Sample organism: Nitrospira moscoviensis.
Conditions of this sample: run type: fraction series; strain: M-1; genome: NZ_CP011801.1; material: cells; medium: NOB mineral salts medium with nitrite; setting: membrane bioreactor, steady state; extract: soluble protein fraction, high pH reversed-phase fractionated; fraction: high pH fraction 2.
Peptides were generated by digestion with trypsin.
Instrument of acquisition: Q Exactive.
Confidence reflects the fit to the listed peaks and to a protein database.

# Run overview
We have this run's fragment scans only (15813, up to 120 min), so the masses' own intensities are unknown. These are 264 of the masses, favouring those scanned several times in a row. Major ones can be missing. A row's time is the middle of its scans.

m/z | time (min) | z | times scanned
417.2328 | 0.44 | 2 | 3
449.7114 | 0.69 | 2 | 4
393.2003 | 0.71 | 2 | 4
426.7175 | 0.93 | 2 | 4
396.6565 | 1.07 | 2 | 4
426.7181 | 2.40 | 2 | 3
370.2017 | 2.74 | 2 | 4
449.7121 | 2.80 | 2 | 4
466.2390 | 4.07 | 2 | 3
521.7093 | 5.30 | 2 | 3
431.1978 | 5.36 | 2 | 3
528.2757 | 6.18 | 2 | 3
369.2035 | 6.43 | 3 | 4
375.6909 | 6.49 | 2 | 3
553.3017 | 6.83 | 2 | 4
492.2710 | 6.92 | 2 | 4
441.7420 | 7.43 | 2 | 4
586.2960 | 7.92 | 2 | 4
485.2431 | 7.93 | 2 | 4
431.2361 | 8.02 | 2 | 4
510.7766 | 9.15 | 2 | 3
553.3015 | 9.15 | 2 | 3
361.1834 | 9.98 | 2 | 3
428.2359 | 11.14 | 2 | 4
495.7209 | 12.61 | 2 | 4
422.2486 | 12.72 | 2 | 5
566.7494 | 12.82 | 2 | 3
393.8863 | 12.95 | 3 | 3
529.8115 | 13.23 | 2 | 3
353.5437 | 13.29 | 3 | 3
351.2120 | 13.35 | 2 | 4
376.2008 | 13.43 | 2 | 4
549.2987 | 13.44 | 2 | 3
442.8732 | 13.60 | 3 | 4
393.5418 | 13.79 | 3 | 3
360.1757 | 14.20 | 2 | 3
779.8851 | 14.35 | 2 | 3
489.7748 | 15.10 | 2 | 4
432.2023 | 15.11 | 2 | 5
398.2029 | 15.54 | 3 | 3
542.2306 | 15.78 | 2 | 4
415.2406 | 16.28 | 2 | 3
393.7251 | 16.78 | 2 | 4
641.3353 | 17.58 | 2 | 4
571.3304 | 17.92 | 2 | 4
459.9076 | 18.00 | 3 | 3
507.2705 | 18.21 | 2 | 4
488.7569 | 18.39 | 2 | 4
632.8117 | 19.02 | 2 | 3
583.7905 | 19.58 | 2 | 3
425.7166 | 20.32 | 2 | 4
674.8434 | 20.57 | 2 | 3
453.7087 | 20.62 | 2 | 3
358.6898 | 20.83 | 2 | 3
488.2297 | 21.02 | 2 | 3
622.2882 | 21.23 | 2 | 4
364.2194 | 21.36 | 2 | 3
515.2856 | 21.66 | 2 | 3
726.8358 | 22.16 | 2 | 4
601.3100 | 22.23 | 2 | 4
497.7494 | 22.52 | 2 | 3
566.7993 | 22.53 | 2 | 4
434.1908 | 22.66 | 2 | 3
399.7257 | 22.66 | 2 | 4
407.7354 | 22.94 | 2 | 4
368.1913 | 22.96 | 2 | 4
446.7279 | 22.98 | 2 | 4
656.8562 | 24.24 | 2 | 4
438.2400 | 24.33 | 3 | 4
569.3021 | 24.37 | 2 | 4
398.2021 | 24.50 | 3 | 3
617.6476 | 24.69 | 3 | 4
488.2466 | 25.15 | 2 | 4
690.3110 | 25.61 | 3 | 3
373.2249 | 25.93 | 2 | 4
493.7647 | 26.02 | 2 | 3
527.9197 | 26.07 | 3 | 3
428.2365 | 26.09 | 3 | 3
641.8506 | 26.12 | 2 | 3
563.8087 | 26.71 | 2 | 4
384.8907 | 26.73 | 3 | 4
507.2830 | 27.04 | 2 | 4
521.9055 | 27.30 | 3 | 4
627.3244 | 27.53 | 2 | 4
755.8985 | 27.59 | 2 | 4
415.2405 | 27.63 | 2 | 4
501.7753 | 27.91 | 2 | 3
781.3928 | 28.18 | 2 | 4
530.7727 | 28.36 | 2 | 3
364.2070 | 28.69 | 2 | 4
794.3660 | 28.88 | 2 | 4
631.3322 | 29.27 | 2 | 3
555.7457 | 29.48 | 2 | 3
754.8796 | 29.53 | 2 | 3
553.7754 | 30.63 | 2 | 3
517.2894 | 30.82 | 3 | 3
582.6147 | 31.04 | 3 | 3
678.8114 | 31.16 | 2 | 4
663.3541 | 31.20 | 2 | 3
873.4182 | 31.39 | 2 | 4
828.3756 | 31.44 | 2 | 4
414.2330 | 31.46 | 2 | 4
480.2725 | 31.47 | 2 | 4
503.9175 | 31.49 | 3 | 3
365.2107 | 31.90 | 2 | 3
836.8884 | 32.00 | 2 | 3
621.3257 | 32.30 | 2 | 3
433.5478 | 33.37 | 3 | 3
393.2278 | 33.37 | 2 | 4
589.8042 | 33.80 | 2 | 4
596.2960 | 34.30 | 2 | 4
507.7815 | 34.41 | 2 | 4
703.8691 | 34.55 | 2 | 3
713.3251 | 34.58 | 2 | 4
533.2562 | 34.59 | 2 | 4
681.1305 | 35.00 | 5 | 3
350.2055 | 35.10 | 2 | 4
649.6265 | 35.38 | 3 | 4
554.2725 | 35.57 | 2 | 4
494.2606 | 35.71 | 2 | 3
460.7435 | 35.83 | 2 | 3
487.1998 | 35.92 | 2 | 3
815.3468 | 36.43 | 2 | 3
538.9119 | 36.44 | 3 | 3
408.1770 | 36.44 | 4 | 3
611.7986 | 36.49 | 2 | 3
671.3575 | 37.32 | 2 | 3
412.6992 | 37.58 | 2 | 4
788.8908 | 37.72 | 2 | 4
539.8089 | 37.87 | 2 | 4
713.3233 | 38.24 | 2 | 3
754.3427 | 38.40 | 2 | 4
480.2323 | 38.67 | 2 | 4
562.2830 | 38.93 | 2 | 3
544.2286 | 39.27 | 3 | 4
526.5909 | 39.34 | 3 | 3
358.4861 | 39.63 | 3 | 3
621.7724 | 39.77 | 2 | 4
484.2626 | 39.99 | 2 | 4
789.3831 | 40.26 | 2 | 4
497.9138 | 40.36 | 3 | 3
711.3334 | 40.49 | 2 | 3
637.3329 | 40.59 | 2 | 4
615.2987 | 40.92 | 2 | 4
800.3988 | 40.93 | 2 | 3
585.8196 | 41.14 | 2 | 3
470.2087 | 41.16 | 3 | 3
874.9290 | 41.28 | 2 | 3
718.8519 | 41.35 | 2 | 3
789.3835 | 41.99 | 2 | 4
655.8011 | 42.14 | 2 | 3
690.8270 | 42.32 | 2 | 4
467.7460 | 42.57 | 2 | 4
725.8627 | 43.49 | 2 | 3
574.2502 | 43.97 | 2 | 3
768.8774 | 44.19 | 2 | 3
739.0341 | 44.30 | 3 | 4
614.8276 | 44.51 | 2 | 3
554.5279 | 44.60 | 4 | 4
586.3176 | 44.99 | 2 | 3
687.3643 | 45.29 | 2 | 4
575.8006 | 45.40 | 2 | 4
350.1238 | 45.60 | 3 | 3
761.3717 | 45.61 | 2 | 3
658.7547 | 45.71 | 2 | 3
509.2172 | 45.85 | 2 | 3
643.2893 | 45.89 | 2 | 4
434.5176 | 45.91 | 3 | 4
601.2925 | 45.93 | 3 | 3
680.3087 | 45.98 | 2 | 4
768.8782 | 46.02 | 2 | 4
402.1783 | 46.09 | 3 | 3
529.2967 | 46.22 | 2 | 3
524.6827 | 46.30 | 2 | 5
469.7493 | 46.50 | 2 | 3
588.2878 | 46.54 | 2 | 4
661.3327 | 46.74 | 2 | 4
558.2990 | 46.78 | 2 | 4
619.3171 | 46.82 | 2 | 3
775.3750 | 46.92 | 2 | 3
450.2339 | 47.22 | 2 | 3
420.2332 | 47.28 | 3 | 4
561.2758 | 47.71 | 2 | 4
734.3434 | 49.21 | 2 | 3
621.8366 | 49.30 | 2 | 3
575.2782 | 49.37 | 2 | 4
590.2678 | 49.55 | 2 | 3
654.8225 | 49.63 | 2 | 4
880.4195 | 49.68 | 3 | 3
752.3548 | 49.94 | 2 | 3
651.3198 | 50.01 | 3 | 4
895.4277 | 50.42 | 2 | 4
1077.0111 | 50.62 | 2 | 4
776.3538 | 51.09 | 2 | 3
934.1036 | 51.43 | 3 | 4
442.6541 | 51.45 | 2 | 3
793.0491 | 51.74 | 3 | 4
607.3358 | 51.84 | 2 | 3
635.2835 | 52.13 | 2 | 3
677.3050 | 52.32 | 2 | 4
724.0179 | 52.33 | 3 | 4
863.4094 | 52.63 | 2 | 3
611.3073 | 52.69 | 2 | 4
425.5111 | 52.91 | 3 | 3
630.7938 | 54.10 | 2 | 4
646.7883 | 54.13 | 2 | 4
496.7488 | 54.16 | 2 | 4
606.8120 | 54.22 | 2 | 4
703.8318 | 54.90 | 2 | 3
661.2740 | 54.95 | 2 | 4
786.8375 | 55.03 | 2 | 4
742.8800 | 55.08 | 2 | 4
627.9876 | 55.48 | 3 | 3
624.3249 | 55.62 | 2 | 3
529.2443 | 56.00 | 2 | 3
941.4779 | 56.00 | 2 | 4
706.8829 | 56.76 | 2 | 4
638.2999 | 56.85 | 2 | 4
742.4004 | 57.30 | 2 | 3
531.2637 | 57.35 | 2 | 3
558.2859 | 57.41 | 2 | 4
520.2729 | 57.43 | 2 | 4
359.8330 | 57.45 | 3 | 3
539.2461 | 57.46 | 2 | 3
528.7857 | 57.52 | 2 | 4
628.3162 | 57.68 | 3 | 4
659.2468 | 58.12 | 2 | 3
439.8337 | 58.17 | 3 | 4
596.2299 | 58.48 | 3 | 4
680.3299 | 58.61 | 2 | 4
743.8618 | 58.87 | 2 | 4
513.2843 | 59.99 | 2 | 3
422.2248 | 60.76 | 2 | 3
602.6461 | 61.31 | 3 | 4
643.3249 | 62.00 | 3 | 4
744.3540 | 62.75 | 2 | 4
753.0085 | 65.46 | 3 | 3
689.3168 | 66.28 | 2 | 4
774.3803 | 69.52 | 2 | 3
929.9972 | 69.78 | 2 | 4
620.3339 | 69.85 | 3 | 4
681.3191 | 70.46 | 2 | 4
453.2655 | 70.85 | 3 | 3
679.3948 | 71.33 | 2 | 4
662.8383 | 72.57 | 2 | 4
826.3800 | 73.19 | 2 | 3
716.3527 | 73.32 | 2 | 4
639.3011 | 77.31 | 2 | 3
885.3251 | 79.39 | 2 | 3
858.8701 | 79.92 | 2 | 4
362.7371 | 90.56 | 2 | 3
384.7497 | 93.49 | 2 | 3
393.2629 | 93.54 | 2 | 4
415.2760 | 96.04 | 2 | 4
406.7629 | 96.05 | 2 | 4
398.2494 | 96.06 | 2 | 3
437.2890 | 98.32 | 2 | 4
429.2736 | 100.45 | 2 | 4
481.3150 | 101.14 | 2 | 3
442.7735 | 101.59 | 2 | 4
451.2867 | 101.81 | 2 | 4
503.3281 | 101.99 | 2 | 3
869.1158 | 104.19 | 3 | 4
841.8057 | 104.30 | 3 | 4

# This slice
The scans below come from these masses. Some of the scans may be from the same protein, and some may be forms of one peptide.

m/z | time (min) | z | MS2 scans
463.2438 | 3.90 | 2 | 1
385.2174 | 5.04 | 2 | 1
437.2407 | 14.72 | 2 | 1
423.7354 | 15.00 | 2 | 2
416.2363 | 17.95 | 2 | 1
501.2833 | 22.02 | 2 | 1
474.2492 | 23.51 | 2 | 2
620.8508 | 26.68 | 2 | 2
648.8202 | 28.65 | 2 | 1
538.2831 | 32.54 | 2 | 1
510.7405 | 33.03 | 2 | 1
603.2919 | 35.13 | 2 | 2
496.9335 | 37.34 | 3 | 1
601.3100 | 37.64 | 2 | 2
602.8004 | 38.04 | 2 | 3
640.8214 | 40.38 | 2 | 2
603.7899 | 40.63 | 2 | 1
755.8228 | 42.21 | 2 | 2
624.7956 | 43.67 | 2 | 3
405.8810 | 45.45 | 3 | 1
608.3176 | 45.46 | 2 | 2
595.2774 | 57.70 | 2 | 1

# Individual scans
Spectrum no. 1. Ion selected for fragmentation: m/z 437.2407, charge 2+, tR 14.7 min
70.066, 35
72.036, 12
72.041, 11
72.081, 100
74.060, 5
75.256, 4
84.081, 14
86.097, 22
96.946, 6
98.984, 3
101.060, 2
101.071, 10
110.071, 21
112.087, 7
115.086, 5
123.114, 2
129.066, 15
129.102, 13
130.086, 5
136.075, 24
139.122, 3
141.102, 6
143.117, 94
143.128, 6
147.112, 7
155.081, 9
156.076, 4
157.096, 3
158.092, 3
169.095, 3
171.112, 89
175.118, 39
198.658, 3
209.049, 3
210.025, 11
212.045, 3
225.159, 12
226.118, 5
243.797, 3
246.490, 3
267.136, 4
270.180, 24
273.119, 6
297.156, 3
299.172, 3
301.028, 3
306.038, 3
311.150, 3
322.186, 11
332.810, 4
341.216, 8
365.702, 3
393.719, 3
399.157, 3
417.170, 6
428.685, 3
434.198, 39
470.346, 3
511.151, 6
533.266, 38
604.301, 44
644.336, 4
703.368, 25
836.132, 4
Annotation: 72.081 (imm. V), 112.087 (imm. R-NH3), 129.102 (internal-VG-CO), 143.117 (a2), 157.096 (internal-VG), 158.092 (y1-NH3), 171.112 (b2), 175.118 (y1), 267.136 (y5 2+), 270.180 (b3), 273.119 (y2-NH3), 341.216 (b4), 417.170 (y4-NH3), 434.198 (y4), 533.266 (y5), 604.301 (y6), 703.368 (y7)
Ranking:
- AVVAVGSDR: secure, 99%

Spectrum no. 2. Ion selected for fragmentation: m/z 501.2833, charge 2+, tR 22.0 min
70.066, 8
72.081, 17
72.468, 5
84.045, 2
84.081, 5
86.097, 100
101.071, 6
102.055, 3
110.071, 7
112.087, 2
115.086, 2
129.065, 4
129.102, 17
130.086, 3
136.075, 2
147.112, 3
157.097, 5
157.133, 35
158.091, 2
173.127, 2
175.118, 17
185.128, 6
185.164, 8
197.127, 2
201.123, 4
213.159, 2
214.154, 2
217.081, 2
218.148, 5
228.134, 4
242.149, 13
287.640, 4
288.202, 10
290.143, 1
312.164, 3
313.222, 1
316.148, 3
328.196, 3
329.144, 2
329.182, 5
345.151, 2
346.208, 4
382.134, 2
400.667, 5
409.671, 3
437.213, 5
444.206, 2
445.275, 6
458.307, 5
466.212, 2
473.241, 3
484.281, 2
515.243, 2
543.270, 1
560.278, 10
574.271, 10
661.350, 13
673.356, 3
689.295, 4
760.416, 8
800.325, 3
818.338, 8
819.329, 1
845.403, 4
Annotation: 72.081 (imm. V), 84.045 (imm. Q-NH3), 84.081 (imm. K-NH3), 86.097 (imm. L/I), 101.071 (a2), 129.065 (b2), 129.102 (y1-H2O), 130.086 (y1-NH3), 147.112 (y1), 185.164 (internal-IV-CO), 201.123 (y2-NH3), 213.159 (internal-IV), 214.154 (a3), 217.081 (internal-TD), 218.148 (y2), 228.134 (internal-VQ), 242.149 (b3), 316.148 (internal-VTD), 328.196 (y3-H2O), 329.182 (y3-NH3), 346.208 (y3), 444.206 (internal-TDVQ), 445.275 (y4), 543.270 (y5-NH3), 661.350 (y6), 760.416 (y7)
Ranking:
- GAIVTDVQAK: secure, 99%
Further peaks fit a co-eluting peptide: AIEDHFDR, charge 2, m/z 501.73; its peaks: 175.118 (y1), 185.128 (b2), 290.143 (y2), 437.213 (y3), 574.271 (y4), 689.295 (y5), 818.338 (y6)

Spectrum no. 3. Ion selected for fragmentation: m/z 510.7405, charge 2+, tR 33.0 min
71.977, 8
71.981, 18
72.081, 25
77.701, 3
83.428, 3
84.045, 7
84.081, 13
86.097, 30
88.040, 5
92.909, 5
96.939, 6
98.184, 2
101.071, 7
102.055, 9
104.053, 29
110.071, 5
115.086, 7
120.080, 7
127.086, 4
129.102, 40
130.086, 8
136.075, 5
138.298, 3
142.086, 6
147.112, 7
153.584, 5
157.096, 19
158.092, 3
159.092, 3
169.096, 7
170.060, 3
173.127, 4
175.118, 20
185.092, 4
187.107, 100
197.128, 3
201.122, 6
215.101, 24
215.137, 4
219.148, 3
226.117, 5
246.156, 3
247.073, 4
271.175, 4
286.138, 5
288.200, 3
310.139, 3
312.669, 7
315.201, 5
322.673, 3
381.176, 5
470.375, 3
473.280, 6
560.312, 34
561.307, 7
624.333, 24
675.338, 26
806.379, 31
Annotation: 72.081 (imm. V), 84.045 (imm. Q-NH3), 86.097 (imm. L/I), 88.040 (a1), 101.071 (imm. Q), 104.053 (imm. M), 158.092 (y1-NH3), 175.118 (y1), 187.107 (a2), 215.101 (b2), 247.073 (internal-MD), 271.175 (y2-NH3), 288.200 (y2), 473.280 (y4), 560.312 (y5), 675.338 (y6), 806.379 (y7)
Ranking:
- DVMDSGQLR: secure, 99%

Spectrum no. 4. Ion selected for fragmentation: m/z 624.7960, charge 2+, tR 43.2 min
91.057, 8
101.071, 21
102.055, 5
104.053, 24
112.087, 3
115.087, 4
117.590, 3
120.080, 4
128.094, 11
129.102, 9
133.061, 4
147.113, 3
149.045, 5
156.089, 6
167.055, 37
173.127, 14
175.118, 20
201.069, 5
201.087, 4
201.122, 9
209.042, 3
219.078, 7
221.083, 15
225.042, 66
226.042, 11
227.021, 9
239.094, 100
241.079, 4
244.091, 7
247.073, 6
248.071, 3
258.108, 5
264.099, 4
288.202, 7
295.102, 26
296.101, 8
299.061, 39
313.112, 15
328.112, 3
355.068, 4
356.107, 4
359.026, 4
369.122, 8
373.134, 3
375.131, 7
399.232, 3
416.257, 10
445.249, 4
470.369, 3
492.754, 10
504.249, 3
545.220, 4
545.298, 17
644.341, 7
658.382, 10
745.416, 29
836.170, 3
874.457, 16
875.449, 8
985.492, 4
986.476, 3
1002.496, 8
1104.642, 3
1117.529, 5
Annotation: 101.071 (imm. Q), 102.055 (imm. E), 104.053 (imm. M), 112.087 (imm. R-NH3), 175.118 (y1), 219.078 (a2), 247.073 (b2), 288.202 (y2), 373.134 (internal-DQE), 375.131 (b3), 399.232 (y3-NH3), 416.257 (y3), 492.754 (y8-H2O 2+), 545.298 (y4), 658.382 (y5), 745.416 (y6), 874.457 (y7), 985.492 (y8-NH3), 1002.496 (y8), 1117.529 (y9)
Ranking:
- MDQESLEQIR: secure, 99%

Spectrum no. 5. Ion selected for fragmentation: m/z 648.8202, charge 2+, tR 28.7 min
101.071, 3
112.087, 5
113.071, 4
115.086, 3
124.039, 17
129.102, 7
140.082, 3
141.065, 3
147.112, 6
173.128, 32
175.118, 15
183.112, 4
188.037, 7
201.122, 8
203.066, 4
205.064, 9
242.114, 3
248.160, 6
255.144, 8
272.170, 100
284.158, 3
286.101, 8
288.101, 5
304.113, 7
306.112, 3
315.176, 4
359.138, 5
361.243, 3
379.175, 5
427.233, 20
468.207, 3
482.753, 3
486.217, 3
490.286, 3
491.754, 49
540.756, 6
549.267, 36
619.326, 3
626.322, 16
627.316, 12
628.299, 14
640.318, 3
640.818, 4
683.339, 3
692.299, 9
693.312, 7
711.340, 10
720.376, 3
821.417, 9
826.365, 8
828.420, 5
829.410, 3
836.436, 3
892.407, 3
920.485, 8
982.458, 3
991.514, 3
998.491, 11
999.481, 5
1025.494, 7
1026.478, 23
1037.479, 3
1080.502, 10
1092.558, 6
Annotation: 129.102 (y1-H2O), 141.065 (b2-CH4SO), 147.112 (y1), 205.064 (b2), 242.114 (b3-CH4SO), 248.160 (y2), 288.101 (b3-H2O), 306.112 (b3), 359.138 (b4-H2O), 361.243 (y3), 490.286 (y4), 619.326 (y5), 720.376 (y6), 821.417 (y7), 920.485 (y8)
Ranking:
- GM[+15.9949]TAVTTEELTK: probable, 90%

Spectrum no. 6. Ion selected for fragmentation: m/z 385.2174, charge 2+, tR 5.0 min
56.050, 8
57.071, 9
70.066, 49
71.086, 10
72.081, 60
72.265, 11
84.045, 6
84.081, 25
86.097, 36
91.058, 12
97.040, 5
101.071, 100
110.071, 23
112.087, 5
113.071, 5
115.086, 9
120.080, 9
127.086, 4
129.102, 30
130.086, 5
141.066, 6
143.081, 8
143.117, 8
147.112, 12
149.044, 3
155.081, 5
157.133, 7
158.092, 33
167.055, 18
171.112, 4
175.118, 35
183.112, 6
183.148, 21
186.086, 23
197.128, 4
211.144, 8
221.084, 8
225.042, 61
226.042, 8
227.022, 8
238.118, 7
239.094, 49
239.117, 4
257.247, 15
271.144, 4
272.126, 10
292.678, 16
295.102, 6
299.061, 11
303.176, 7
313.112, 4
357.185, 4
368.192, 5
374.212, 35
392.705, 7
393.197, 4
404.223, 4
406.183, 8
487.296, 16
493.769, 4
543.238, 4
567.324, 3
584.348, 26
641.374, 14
Annotation: 70.066 (imm. P), 84.045 (imm. Q-NH3), 86.097 (imm. L/I), 101.071 (a2), 112.087 (imm. R-NH3), 158.092 (a3), 175.118 (y1), 186.086 (b3), 292.678 (y5 2+), 303.176 (y2), 357.185 (y3-NH3), 374.212 (y3), 567.324 (y5-NH3), 584.348 (y5), 641.374 (y6)
Ranking:
- GAGLPAQR: favoured, 65%
- GAGPLAQR: outside chance, 30%
Two adjacent residues could be the other way round.

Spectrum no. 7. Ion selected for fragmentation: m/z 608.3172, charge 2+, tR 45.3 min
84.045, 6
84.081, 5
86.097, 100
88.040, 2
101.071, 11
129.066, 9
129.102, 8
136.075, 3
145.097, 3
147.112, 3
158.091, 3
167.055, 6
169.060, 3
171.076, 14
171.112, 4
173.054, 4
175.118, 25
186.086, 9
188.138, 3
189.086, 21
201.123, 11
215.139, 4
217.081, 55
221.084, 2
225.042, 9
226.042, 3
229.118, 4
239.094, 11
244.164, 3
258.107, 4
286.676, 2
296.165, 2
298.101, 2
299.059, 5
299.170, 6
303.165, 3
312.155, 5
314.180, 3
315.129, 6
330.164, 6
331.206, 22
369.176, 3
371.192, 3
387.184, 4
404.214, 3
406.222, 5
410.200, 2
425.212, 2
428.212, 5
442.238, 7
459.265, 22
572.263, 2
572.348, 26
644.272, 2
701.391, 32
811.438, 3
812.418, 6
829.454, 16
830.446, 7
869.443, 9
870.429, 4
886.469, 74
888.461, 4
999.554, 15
Annotation: 84.045 (imm. E-H2O), 86.097 (imm. L/I), 88.040 (imm. D), 101.071 (imm. Q), 158.091 (y1-NH3), 171.112 (internal-LG), 175.118 (y1), 186.086 (internal-GQ), 189.086 (a2), 201.123 (internal-DL-CO), 217.081 (b2), 229.118 (internal-DL), 258.107 (internal-QE), 286.676 (y5 2+), 299.170 (internal-LGQ), 312.155 (b3-H2O), 314.180 (y3-NH3), 315.129 (internal-GQE), 330.164 (b3), 331.206 (y3), 369.176 (b4-H2O), 371.192 (internal-QEI), 387.184 (b4), 406.222 (y7-H2O 2+), 428.212 (internal-LGQE), 442.238 (y4-NH3), 459.265 (y4), 572.348 (y5), 701.391 (y6), 811.438 (y7-H2O), 812.418 (y7-NH3), 829.454 (y7), 869.443 (y8-NH3), 886.469 (y8), 999.554 (y9)
Ranking:
- TDLGQEIQGVR: secure, 99%

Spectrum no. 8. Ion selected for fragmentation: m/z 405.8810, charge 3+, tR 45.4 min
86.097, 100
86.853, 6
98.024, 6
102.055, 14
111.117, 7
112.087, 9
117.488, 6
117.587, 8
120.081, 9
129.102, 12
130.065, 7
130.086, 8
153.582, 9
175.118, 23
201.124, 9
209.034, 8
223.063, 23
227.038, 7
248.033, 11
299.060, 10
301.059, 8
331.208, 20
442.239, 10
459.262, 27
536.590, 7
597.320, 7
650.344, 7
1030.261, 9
The same neutral mass as scan 7, at another charge and at about the same time. The peaks in common include scan 7's y1, y3 and y4.
Annotation: 86.097 (imm. L/I), 102.055 (imm. E), 112.087 (imm. R-NH3), 175.118 (y1), 331.208 (y3), 442.239 (y4-NH3), 459.262 (y4)
Ranking:
- TDLGQEIQGVR: probable, 90%

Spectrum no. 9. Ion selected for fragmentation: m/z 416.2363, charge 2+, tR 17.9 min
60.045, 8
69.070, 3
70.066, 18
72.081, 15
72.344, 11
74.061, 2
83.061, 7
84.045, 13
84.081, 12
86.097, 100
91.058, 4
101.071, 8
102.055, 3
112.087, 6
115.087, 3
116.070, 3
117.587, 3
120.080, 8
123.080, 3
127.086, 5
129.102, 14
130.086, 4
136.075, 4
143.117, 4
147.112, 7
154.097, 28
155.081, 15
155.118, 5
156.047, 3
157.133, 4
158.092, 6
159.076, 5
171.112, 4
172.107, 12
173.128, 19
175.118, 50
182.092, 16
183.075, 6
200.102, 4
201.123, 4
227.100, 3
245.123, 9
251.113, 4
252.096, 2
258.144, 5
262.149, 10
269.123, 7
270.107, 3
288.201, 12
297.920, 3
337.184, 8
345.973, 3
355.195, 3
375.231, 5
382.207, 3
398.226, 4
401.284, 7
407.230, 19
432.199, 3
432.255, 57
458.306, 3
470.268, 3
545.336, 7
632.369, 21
Annotation: 60.045 (imm. S), 84.045 (imm. Q-NH3), 86.097 (imm. L/I), 101.071 (a1), 112.087 (imm. R-NH3), 143.117 (internal-IG-CO), 158.092 (y1-NH3), 159.076 (internal-AS), 171.112 (internal-IG), 172.107 (a2), 173.128 (internal-SI-CO), 175.118 (y1), 182.092 (b2-H2O), 183.075 (b2-NH3), 200.102 (b2), 201.123 (internal-SI), 245.123 (y2-NH3), 258.144 (internal-SIG), 262.149 (y2), 269.123 (b3-H2O), 270.107 (b3-NH3), 375.231 (y3), 382.207 (b4-H2O), 407.230 (prec-H2O 2+), 432.255 (y4), 545.336 (y5), 632.369 (y6)
Ranking:
- QASIGISR: secure, 99%

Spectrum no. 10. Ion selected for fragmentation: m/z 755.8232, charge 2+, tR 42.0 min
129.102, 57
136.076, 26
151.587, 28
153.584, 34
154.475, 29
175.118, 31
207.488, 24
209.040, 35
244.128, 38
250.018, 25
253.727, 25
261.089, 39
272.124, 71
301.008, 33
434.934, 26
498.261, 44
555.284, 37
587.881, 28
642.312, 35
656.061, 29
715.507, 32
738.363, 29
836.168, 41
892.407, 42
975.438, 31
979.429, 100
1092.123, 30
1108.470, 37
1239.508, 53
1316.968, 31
Annotation: 136.076 (imm. Y), 175.118 (y1), 244.128 (a3), 261.089 (internal-ME), 272.124 (b3), 498.261 (y4), 555.284 (y5), 642.312 (y6), 892.407 (y8), 979.429 (y9), 1108.470 (y10), 1239.508 (y11)
Ranking:
- DGVMESSYSGPPER: secure, 99%

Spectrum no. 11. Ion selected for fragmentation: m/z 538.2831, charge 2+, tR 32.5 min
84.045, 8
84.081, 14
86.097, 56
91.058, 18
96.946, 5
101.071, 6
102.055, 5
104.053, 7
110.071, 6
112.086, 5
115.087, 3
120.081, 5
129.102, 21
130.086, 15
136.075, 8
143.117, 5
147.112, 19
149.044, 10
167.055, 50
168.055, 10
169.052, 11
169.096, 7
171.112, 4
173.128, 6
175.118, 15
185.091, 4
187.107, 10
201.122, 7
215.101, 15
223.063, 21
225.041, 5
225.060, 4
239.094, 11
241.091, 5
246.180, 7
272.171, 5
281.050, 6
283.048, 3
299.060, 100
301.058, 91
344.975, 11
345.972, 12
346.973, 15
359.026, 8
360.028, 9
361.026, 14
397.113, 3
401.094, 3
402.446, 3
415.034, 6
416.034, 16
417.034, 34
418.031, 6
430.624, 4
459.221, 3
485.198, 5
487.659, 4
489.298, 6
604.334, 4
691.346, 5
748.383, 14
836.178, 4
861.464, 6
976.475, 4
Annotation: 84.081 (imm. K-NH3), 86.097 (imm. L/I), 129.102 (y1-H2O), 130.086 (y1-NH3), 147.112 (y1), 187.107 (a2), 215.101 (b2), 246.180 (y2), 489.298 (y5), 604.334 (y6), 748.383 (y8), 861.464 (y9)
Ranking:
- VDLGSDSGVVK: secure, 99%

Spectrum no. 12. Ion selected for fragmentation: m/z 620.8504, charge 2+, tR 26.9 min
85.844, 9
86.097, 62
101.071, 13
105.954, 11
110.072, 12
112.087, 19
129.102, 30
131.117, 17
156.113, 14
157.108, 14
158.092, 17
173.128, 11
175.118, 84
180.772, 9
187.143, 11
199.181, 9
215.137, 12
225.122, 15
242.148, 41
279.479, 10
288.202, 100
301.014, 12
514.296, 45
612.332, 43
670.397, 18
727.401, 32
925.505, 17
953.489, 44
Annotation: 86.097 (imm. L/I), 101.071 (imm. Q), 112.087 (imm. R-NH3), 157.108 (y1-H2O), 158.092 (y1-NH3), 175.118 (y1), 242.148 (internal-LQ), 288.202 (y2), 514.296 (y4), 612.332 (prec-NH3 2+), 727.401 (b6), 925.505 (a8), 953.489 (b8)
Ranking:
- RLQTVEPEIR: favoured, 65%

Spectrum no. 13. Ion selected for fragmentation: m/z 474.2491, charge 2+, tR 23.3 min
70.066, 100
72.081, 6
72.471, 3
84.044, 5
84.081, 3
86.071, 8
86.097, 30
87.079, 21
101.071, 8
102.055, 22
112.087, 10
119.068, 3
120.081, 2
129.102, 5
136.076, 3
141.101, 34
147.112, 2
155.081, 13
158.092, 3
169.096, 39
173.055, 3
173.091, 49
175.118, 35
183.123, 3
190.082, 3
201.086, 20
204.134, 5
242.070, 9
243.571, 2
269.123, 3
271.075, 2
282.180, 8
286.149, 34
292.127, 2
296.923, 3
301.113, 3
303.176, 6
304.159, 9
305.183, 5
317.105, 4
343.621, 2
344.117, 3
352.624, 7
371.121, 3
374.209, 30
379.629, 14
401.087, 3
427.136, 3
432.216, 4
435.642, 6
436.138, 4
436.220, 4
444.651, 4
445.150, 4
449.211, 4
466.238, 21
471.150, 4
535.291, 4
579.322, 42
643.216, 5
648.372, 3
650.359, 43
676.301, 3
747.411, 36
Annotation: 70.066 (imm. P), 84.044 (imm. E-H2O), 86.097 (imm. L/I), 101.071 (imm. Q), 102.055 (imm. E), 112.087 (imm. R-NH3), 136.076 (imm. Y), 141.101 (internal-PA-CO), 158.092 (y1-NH3), 169.096 (internal-PA), 173.091 (a2), 175.118 (y1), 201.086 (b2), 282.180 (internal-PAL), 286.149 (y2-NH3), 292.127 (internal-YQ), 303.176 (y2), 374.209 (y6 2+), 449.211 (y3-NH3), 466.238 (y3), 579.322 (y4), 650.359 (y5), 747.411 (y6)
Ranking:
- AEPALYQR: secure, 99%

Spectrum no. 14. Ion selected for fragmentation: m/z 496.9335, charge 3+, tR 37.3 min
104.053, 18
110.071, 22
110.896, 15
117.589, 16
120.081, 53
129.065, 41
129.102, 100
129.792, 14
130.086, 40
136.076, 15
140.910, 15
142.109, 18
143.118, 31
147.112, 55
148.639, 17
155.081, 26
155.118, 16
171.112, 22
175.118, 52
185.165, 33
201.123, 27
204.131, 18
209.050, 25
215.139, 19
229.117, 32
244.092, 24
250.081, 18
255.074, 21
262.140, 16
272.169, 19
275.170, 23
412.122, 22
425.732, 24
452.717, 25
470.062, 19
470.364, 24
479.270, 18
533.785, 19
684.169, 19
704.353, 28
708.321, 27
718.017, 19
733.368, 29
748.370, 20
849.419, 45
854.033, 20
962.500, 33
Annotation: 129.065 (b2), 129.102 (y1-H2O), 130.086 (y1-NH3), 147.112 (y1), 204.131 (y2), 275.170 (y3), 748.370 (y7), 849.419 (y8), 962.500 (y9)
Ranking:
- AGADLVLTTEKDAGK: probable, 95%

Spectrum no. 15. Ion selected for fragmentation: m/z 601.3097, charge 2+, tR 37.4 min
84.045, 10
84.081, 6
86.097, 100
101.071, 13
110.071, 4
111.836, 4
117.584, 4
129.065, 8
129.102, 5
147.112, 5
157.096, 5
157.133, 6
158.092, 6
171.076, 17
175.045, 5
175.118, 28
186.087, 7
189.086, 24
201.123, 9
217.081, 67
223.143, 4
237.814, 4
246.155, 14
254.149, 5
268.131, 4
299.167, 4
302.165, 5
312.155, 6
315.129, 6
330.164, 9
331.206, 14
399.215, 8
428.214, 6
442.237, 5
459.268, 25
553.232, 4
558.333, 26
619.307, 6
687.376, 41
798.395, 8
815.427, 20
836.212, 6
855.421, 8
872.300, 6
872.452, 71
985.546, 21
Annotation: 84.045 (imm. E-H2O), 86.097 (imm. L/I), 101.071 (imm. Q), 129.102 (internal-GV-CO), 157.096 (internal-GV), 158.092 (y1-NH3), 175.118 (y1), 186.087 (internal-GQ), 189.086 (a2), 217.081 (b2), 299.167 (internal-LGQ), 302.165 (a3), 312.155 (b3-H2O), 315.129 (internal-GQE), 330.164 (b3), 331.206 (y3), 399.215 (y7-H2O 2+), 428.214 (y8-NH3 2+), 442.237 (y4-NH3), 459.268 (y4), 558.333 (y5), 687.376 (y6), 798.395 (y7-NH3), 815.427 (y7), 855.421 (y8-NH3), 872.452 (y8), 985.546 (y9)
Ranking:
- TDLGQEVQGVR: secure, 99%

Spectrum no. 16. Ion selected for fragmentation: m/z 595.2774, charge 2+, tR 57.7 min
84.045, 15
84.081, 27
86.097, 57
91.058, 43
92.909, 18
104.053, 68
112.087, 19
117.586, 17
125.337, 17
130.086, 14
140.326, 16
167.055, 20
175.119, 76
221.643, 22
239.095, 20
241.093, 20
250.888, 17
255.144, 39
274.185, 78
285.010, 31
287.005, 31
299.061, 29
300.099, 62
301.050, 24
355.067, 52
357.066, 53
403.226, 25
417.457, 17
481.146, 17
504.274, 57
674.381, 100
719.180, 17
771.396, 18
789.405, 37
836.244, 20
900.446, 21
Annotation: 84.045 (a1), 86.097 (imm. L/I), 104.053 (imm. M), 112.087 (imm. R-NH3), 175.119 (y1), 274.185 (y2), 300.099 (b3), 403.226 (y3), 504.274 (y4), 674.381 (y6), 771.396 (y7-H2O), 789.405 (y7)
Ranking:
- [-17.0265]-QGMTDGLTEVR: secure, 99%

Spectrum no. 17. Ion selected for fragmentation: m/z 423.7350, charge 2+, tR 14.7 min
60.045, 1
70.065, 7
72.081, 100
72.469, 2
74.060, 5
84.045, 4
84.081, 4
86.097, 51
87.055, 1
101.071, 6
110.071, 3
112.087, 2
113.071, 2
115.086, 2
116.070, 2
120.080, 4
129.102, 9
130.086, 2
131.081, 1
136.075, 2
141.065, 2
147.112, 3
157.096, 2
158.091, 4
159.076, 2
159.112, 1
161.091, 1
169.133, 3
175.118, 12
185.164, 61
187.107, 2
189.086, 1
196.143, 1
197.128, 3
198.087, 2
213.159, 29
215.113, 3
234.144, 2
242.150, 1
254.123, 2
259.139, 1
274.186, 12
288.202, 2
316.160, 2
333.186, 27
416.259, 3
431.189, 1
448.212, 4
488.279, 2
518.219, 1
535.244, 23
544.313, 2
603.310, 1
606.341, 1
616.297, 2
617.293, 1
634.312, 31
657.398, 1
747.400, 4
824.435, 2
Annotation: 60.045 (imm. S), 72.081 (imm. V), 74.060 (imm. T), 86.097 (imm. L/I), 112.087 (imm. R-NH3), 131.081 (internal-GT-CO), 141.065 (internal-GT-H2O), 158.091 (y1-NH3), 159.076 (internal-GT), 159.112 (internal-VS-CO), 175.118 (y1), 185.164 (a2), 187.107 (internal-VS), 213.159 (b2), 259.139 (y2-NH3), 316.160 (y3-NH3), 333.186 (y3), 431.189 (y4-NH3), 448.212 (y4), 518.219 (y5-NH3), 535.244 (y5), 616.297 (y6-H2O), 634.312 (y6), 747.400 (y7)
Ranking:
- VLVSDGTR: secure, 99%

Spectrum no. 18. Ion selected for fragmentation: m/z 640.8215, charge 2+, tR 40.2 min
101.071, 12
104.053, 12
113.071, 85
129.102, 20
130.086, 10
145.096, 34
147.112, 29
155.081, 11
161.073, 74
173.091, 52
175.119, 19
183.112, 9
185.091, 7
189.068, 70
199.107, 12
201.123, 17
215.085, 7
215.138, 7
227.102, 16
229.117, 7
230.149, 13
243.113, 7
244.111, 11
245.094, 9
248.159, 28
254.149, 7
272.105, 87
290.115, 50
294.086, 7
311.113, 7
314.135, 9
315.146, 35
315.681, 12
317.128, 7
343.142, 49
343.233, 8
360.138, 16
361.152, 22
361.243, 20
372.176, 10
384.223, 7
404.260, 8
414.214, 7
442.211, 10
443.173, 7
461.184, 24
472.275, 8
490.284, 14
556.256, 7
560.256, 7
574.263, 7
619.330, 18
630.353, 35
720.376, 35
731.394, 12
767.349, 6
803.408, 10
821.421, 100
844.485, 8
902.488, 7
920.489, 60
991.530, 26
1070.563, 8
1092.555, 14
Compared with scan 5, the neutral mass is about 16.00 Da lighter. Recurring here: that scan's y1, y2, y3, y4, y5, y6, y7 and y8. Shifted by that mass: that scan's b2 to 189.068, b3 to 290.115.
Annotation: 104.053 (imm. M), 129.102 (y1-H2O), 130.086 (y1-NH3), 145.096 (internal-TA-CO), 147.112 (y1), 155.081 (internal-TA-H2O), 161.073 (a2), 173.091 (internal-TA), 183.112 (internal-VT-H2O), 189.068 (b2), 201.123 (internal-VT), 215.138 (internal-LT), 230.149 (y2-H2O), 248.159 (y2), 272.105 (b3-H2O), 290.115 (b3), 343.142 (b4-H2O), 343.233 (y3-H2O), 360.138 (internal-TEE), 361.152 (b4), 361.243 (y3), 372.176 (internal-EEL), 442.211 (b5-H2O), 461.184 (internal-TTEE), 472.275 (y4-H2O), 490.284 (y4), 619.330 (y5), 720.376 (y6), 803.408 (y7-H2O), 821.421 (y7), 920.489 (y8), 991.530 (y9)
Ranking:
- GMTAVTTEELTK: secure, 99%

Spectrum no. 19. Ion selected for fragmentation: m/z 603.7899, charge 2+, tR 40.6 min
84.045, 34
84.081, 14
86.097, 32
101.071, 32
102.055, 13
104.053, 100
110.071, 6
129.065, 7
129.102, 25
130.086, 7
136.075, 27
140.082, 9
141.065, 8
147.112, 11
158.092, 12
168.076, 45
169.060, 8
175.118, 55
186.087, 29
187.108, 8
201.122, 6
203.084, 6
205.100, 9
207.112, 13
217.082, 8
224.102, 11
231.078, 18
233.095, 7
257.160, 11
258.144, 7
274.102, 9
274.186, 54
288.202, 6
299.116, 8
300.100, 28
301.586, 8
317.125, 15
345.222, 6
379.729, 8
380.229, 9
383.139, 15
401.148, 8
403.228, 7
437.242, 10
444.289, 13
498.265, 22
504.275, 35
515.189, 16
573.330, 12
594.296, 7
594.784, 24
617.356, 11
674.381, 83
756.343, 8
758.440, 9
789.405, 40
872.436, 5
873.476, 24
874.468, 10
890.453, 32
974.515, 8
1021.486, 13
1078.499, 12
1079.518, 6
Against scan 16, the neutral mass is about 17.03 Da heavier. Recurring here: that scan's y1, y2, y3, y4, y6 and y7. Moved by the same mass: scan 16's b3 to 317.125.
Annotation: 84.045 (imm. E-H2O), 86.097 (imm. L/I), 101.071 (a1), 102.055 (imm. E), 104.053 (imm. M), 158.092 (a2), 168.076 (b2-H2O), 169.060 (b2-NH3), 175.118 (y1), 186.087 (b2), 205.100 (internal-MT-CO), 217.082 (internal-TD), 233.095 (internal-MT), 257.160 (y2-NH3), 274.102 (internal-TDG), 274.186 (y2), 299.116 (b3-H2O), 300.100 (b3-NH3), 317.125 (b3), 401.148 (b4-NH3), 403.228 (y3), 504.275 (y4), 515.189 (b5-H2O), 594.784 (prec-H2O 2+), 617.356 (y5), 674.381 (y6), 789.405 (y7), 872.436 (y8-H2O), 890.453 (y8), 1021.486 (y9)
Ranking:
- QGMTDGLTEVR: secure, 99%

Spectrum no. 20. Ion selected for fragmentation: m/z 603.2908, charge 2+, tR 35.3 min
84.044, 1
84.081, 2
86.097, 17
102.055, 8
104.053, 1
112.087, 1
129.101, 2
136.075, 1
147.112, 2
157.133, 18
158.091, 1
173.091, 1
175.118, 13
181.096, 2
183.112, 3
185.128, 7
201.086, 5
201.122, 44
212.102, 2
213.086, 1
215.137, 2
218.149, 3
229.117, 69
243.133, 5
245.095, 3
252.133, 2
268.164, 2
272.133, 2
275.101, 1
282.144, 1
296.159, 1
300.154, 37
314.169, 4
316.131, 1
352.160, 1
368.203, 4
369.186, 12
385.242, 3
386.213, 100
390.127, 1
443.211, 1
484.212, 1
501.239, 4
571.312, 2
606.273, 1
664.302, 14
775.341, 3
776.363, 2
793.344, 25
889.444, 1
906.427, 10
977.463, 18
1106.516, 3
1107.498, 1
Annotation: 84.044 (imm. E-H2O), 86.097 (imm. L/I), 102.055 (imm. E), 112.087 (imm. R-NH3), 136.075 (imm. Y), 157.133 (internal-AI-CO), 158.091 (y1-NH3), 173.091 (internal-EA-CO), 175.118 (y1), 185.128 (internal-AI), 201.086 (internal-EA), 201.122 (a2), 212.102 (internal-PN), 213.086 (internal-DP), 215.137 (internal-IE-CO), 229.117 (b2), 243.133 (internal-IE), 272.133 (y2-NH3), 282.144 (b3-H2O), 296.159 (internal-EAI-H2O), 300.154 (b3), 314.169 (internal-EAI), 368.203 (y3-H2O), 369.186 (y3-NH3), 386.213 (y3), 443.211 (internal-EAIE), 484.212 (y4-NH3), 501.239 (y4), 664.302 (y5), 775.341 (y6-H2O), 793.344 (y6), 906.427 (y7), 977.463 (y8), 1106.516 (y9)
Ranking:
- VEAIEYDPNR: secure, 99%

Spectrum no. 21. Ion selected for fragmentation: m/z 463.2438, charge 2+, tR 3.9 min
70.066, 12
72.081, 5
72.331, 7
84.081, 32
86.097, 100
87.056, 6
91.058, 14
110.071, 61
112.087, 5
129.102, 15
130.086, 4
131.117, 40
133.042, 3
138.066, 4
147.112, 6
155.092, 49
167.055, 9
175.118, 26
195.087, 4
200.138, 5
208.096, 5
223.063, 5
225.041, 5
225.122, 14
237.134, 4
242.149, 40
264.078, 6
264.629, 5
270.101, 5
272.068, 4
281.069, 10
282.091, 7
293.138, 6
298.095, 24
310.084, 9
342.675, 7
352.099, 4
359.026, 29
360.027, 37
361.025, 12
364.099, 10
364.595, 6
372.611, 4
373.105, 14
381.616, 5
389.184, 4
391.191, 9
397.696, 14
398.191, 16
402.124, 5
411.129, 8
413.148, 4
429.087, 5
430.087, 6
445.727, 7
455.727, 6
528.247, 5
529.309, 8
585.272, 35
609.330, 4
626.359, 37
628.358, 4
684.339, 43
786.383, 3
Annotation: 72.081 (imm. V), 86.097 (imm. L/I), 110.071 (imm. H), 112.087 (imm. R-NH3), 175.118 (y1), 195.087 (internal-GH), 225.122 (b2-NH3), 242.149 (b2), 264.629 (y4 2+), 293.138 (y5 2+), 342.675 (y6 2+), 391.191 (y3), 397.696 (y7-H2O 2+), 398.191 (y7-NH3 2+), 528.247 (y4), 585.272 (y5), 684.339 (y6)
Ranking:
- LQVGHSER: secure, 99%

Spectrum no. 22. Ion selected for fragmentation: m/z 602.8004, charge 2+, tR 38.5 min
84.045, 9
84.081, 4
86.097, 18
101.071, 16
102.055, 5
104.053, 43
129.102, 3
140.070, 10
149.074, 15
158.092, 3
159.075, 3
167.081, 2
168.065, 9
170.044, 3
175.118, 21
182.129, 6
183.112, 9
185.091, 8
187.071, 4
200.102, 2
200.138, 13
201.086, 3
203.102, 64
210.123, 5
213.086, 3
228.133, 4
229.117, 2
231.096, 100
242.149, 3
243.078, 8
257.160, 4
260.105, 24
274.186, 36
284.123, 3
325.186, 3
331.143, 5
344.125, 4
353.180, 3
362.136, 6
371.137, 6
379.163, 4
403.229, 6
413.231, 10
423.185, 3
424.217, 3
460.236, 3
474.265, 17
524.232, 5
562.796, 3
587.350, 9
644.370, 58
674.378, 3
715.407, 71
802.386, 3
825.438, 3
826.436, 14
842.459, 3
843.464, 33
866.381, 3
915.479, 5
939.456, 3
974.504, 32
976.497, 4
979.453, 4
Annotation: 84.045 (imm. E-H2O), 86.097 (imm. L/I), 101.071 (imm. Q), 102.055 (imm. E), 104.053 (imm. M), 158.092 (y1-NH3), 175.118 (y1), 200.102 (internal-QA), 201.086 (internal-AE), 203.102 (a2), 213.086 (b2-H2O), 229.117 (internal-EV), 231.096 (b2), 242.149 (internal-AGL), 257.160 (y2-NH3), 260.105 (internal-MQ), 274.186 (y2), 331.143 (internal-MQA), 344.125 (b3-H2O), 362.136 (b3), 403.229 (y3), 413.231 (y8-H2O 2+), 474.265 (y4), 587.350 (y5), 644.370 (y6), 715.407 (y7), 826.436 (y8-NH3), 843.464 (y8), 974.504 (y9)
Ranking:
- TEMQAGLAEVR: secure, 99%

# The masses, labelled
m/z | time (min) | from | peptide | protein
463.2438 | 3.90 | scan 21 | LQVGHSER | Putative Oxidoreductase, Gfo/Idh/MocA family (A0A0K2GG66)
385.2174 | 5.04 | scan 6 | GAGLPAQR (uncertain) | waaA, if the peptide is right
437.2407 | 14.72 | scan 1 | AVVAVGSDR | lpxK
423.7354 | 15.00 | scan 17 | VLVSDGTR | lpxK
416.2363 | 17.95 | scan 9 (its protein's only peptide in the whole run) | QASIGISR | Uncharacterized protein (A0A0K2GC16) (rests on one peptide)
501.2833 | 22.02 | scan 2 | GAIVTDVQAK | degP
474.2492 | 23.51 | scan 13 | AEPALYQR | glgB
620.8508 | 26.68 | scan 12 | RLQTVEPEIR (uncertain) | Polymerase nucleotidyl transferase domain-containing protein (A0A0K2GGN2), if the peptide is right
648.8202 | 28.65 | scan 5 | GM[+15.9949]TAVTTEELTK | rplB
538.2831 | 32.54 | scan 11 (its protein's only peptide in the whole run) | VDLGSDSGVVK | PKD/Chitinase domain-containing protein (A0A0K2GGH1) (rests on one peptide)
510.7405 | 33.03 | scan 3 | DVMDSGQLR | degP
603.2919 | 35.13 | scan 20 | VEAIEYDPNR | rplB
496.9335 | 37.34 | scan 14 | AGADLVLTTEKDAGK | lpxK
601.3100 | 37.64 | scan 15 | TDLGQEVQGVR | Uncharacterized protein (A0A0K2GIM0)
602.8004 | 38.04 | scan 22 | TEMQAGLAEVR | Uncharacterized protein (A0A0K2GIM0)
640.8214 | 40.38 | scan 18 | GMTAVTTEELTK | rplB
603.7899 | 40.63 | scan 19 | QGMTDGLTEVR | Uncharacterized protein (A0A0K2GIM0)
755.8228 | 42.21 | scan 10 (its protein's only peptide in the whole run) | DGVMESSYSGPPER | apaH (rests on one peptide)
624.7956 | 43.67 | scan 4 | MDQESLEQIR | Uncharacterized protein (A0A0K2GIM0)
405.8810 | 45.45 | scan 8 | TDLGQEIQGVR | Uncharacterized protein (A0A0K2GIM0)
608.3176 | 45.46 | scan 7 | TDLGQEIQGVR | Uncharacterized protein (A0A0K2GIM0)
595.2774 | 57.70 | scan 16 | [-17.0265]-QGMTDGLTEVR | Uncharacterized protein (A0A0K2GIM0)

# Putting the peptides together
- Scans 1, 14 and 17: 3 peptides of Tetraacyldisaccharide 4'-kinase (lpxK, A0A0K2GG44). These scans cover residues 93-100, 122-130 and 303-317 of its 354 residues.
- Scans 2 and 3: 2 peptides of Serine protease Do (degP, A0A0K2G813). These scans cover residues 288-297 and 318-326 of its 469 residues.
- Scans 4, 7, 8, 15, 16, 19 and 22: 5 peptides of Uncharacterized protein (NITMOv2_4420, A0A0K2GIM0). These scans cover residues 1-10, 33-54, 84-94 and 106-116 of its 250 residues.
- Scans 5, 18 and 20: 2 peptides of Large ribosomal subunit protein uL2 (rplB, A0A0K2GAK5). These scans cover residues 15-26 and 78-87 of its 280 residues.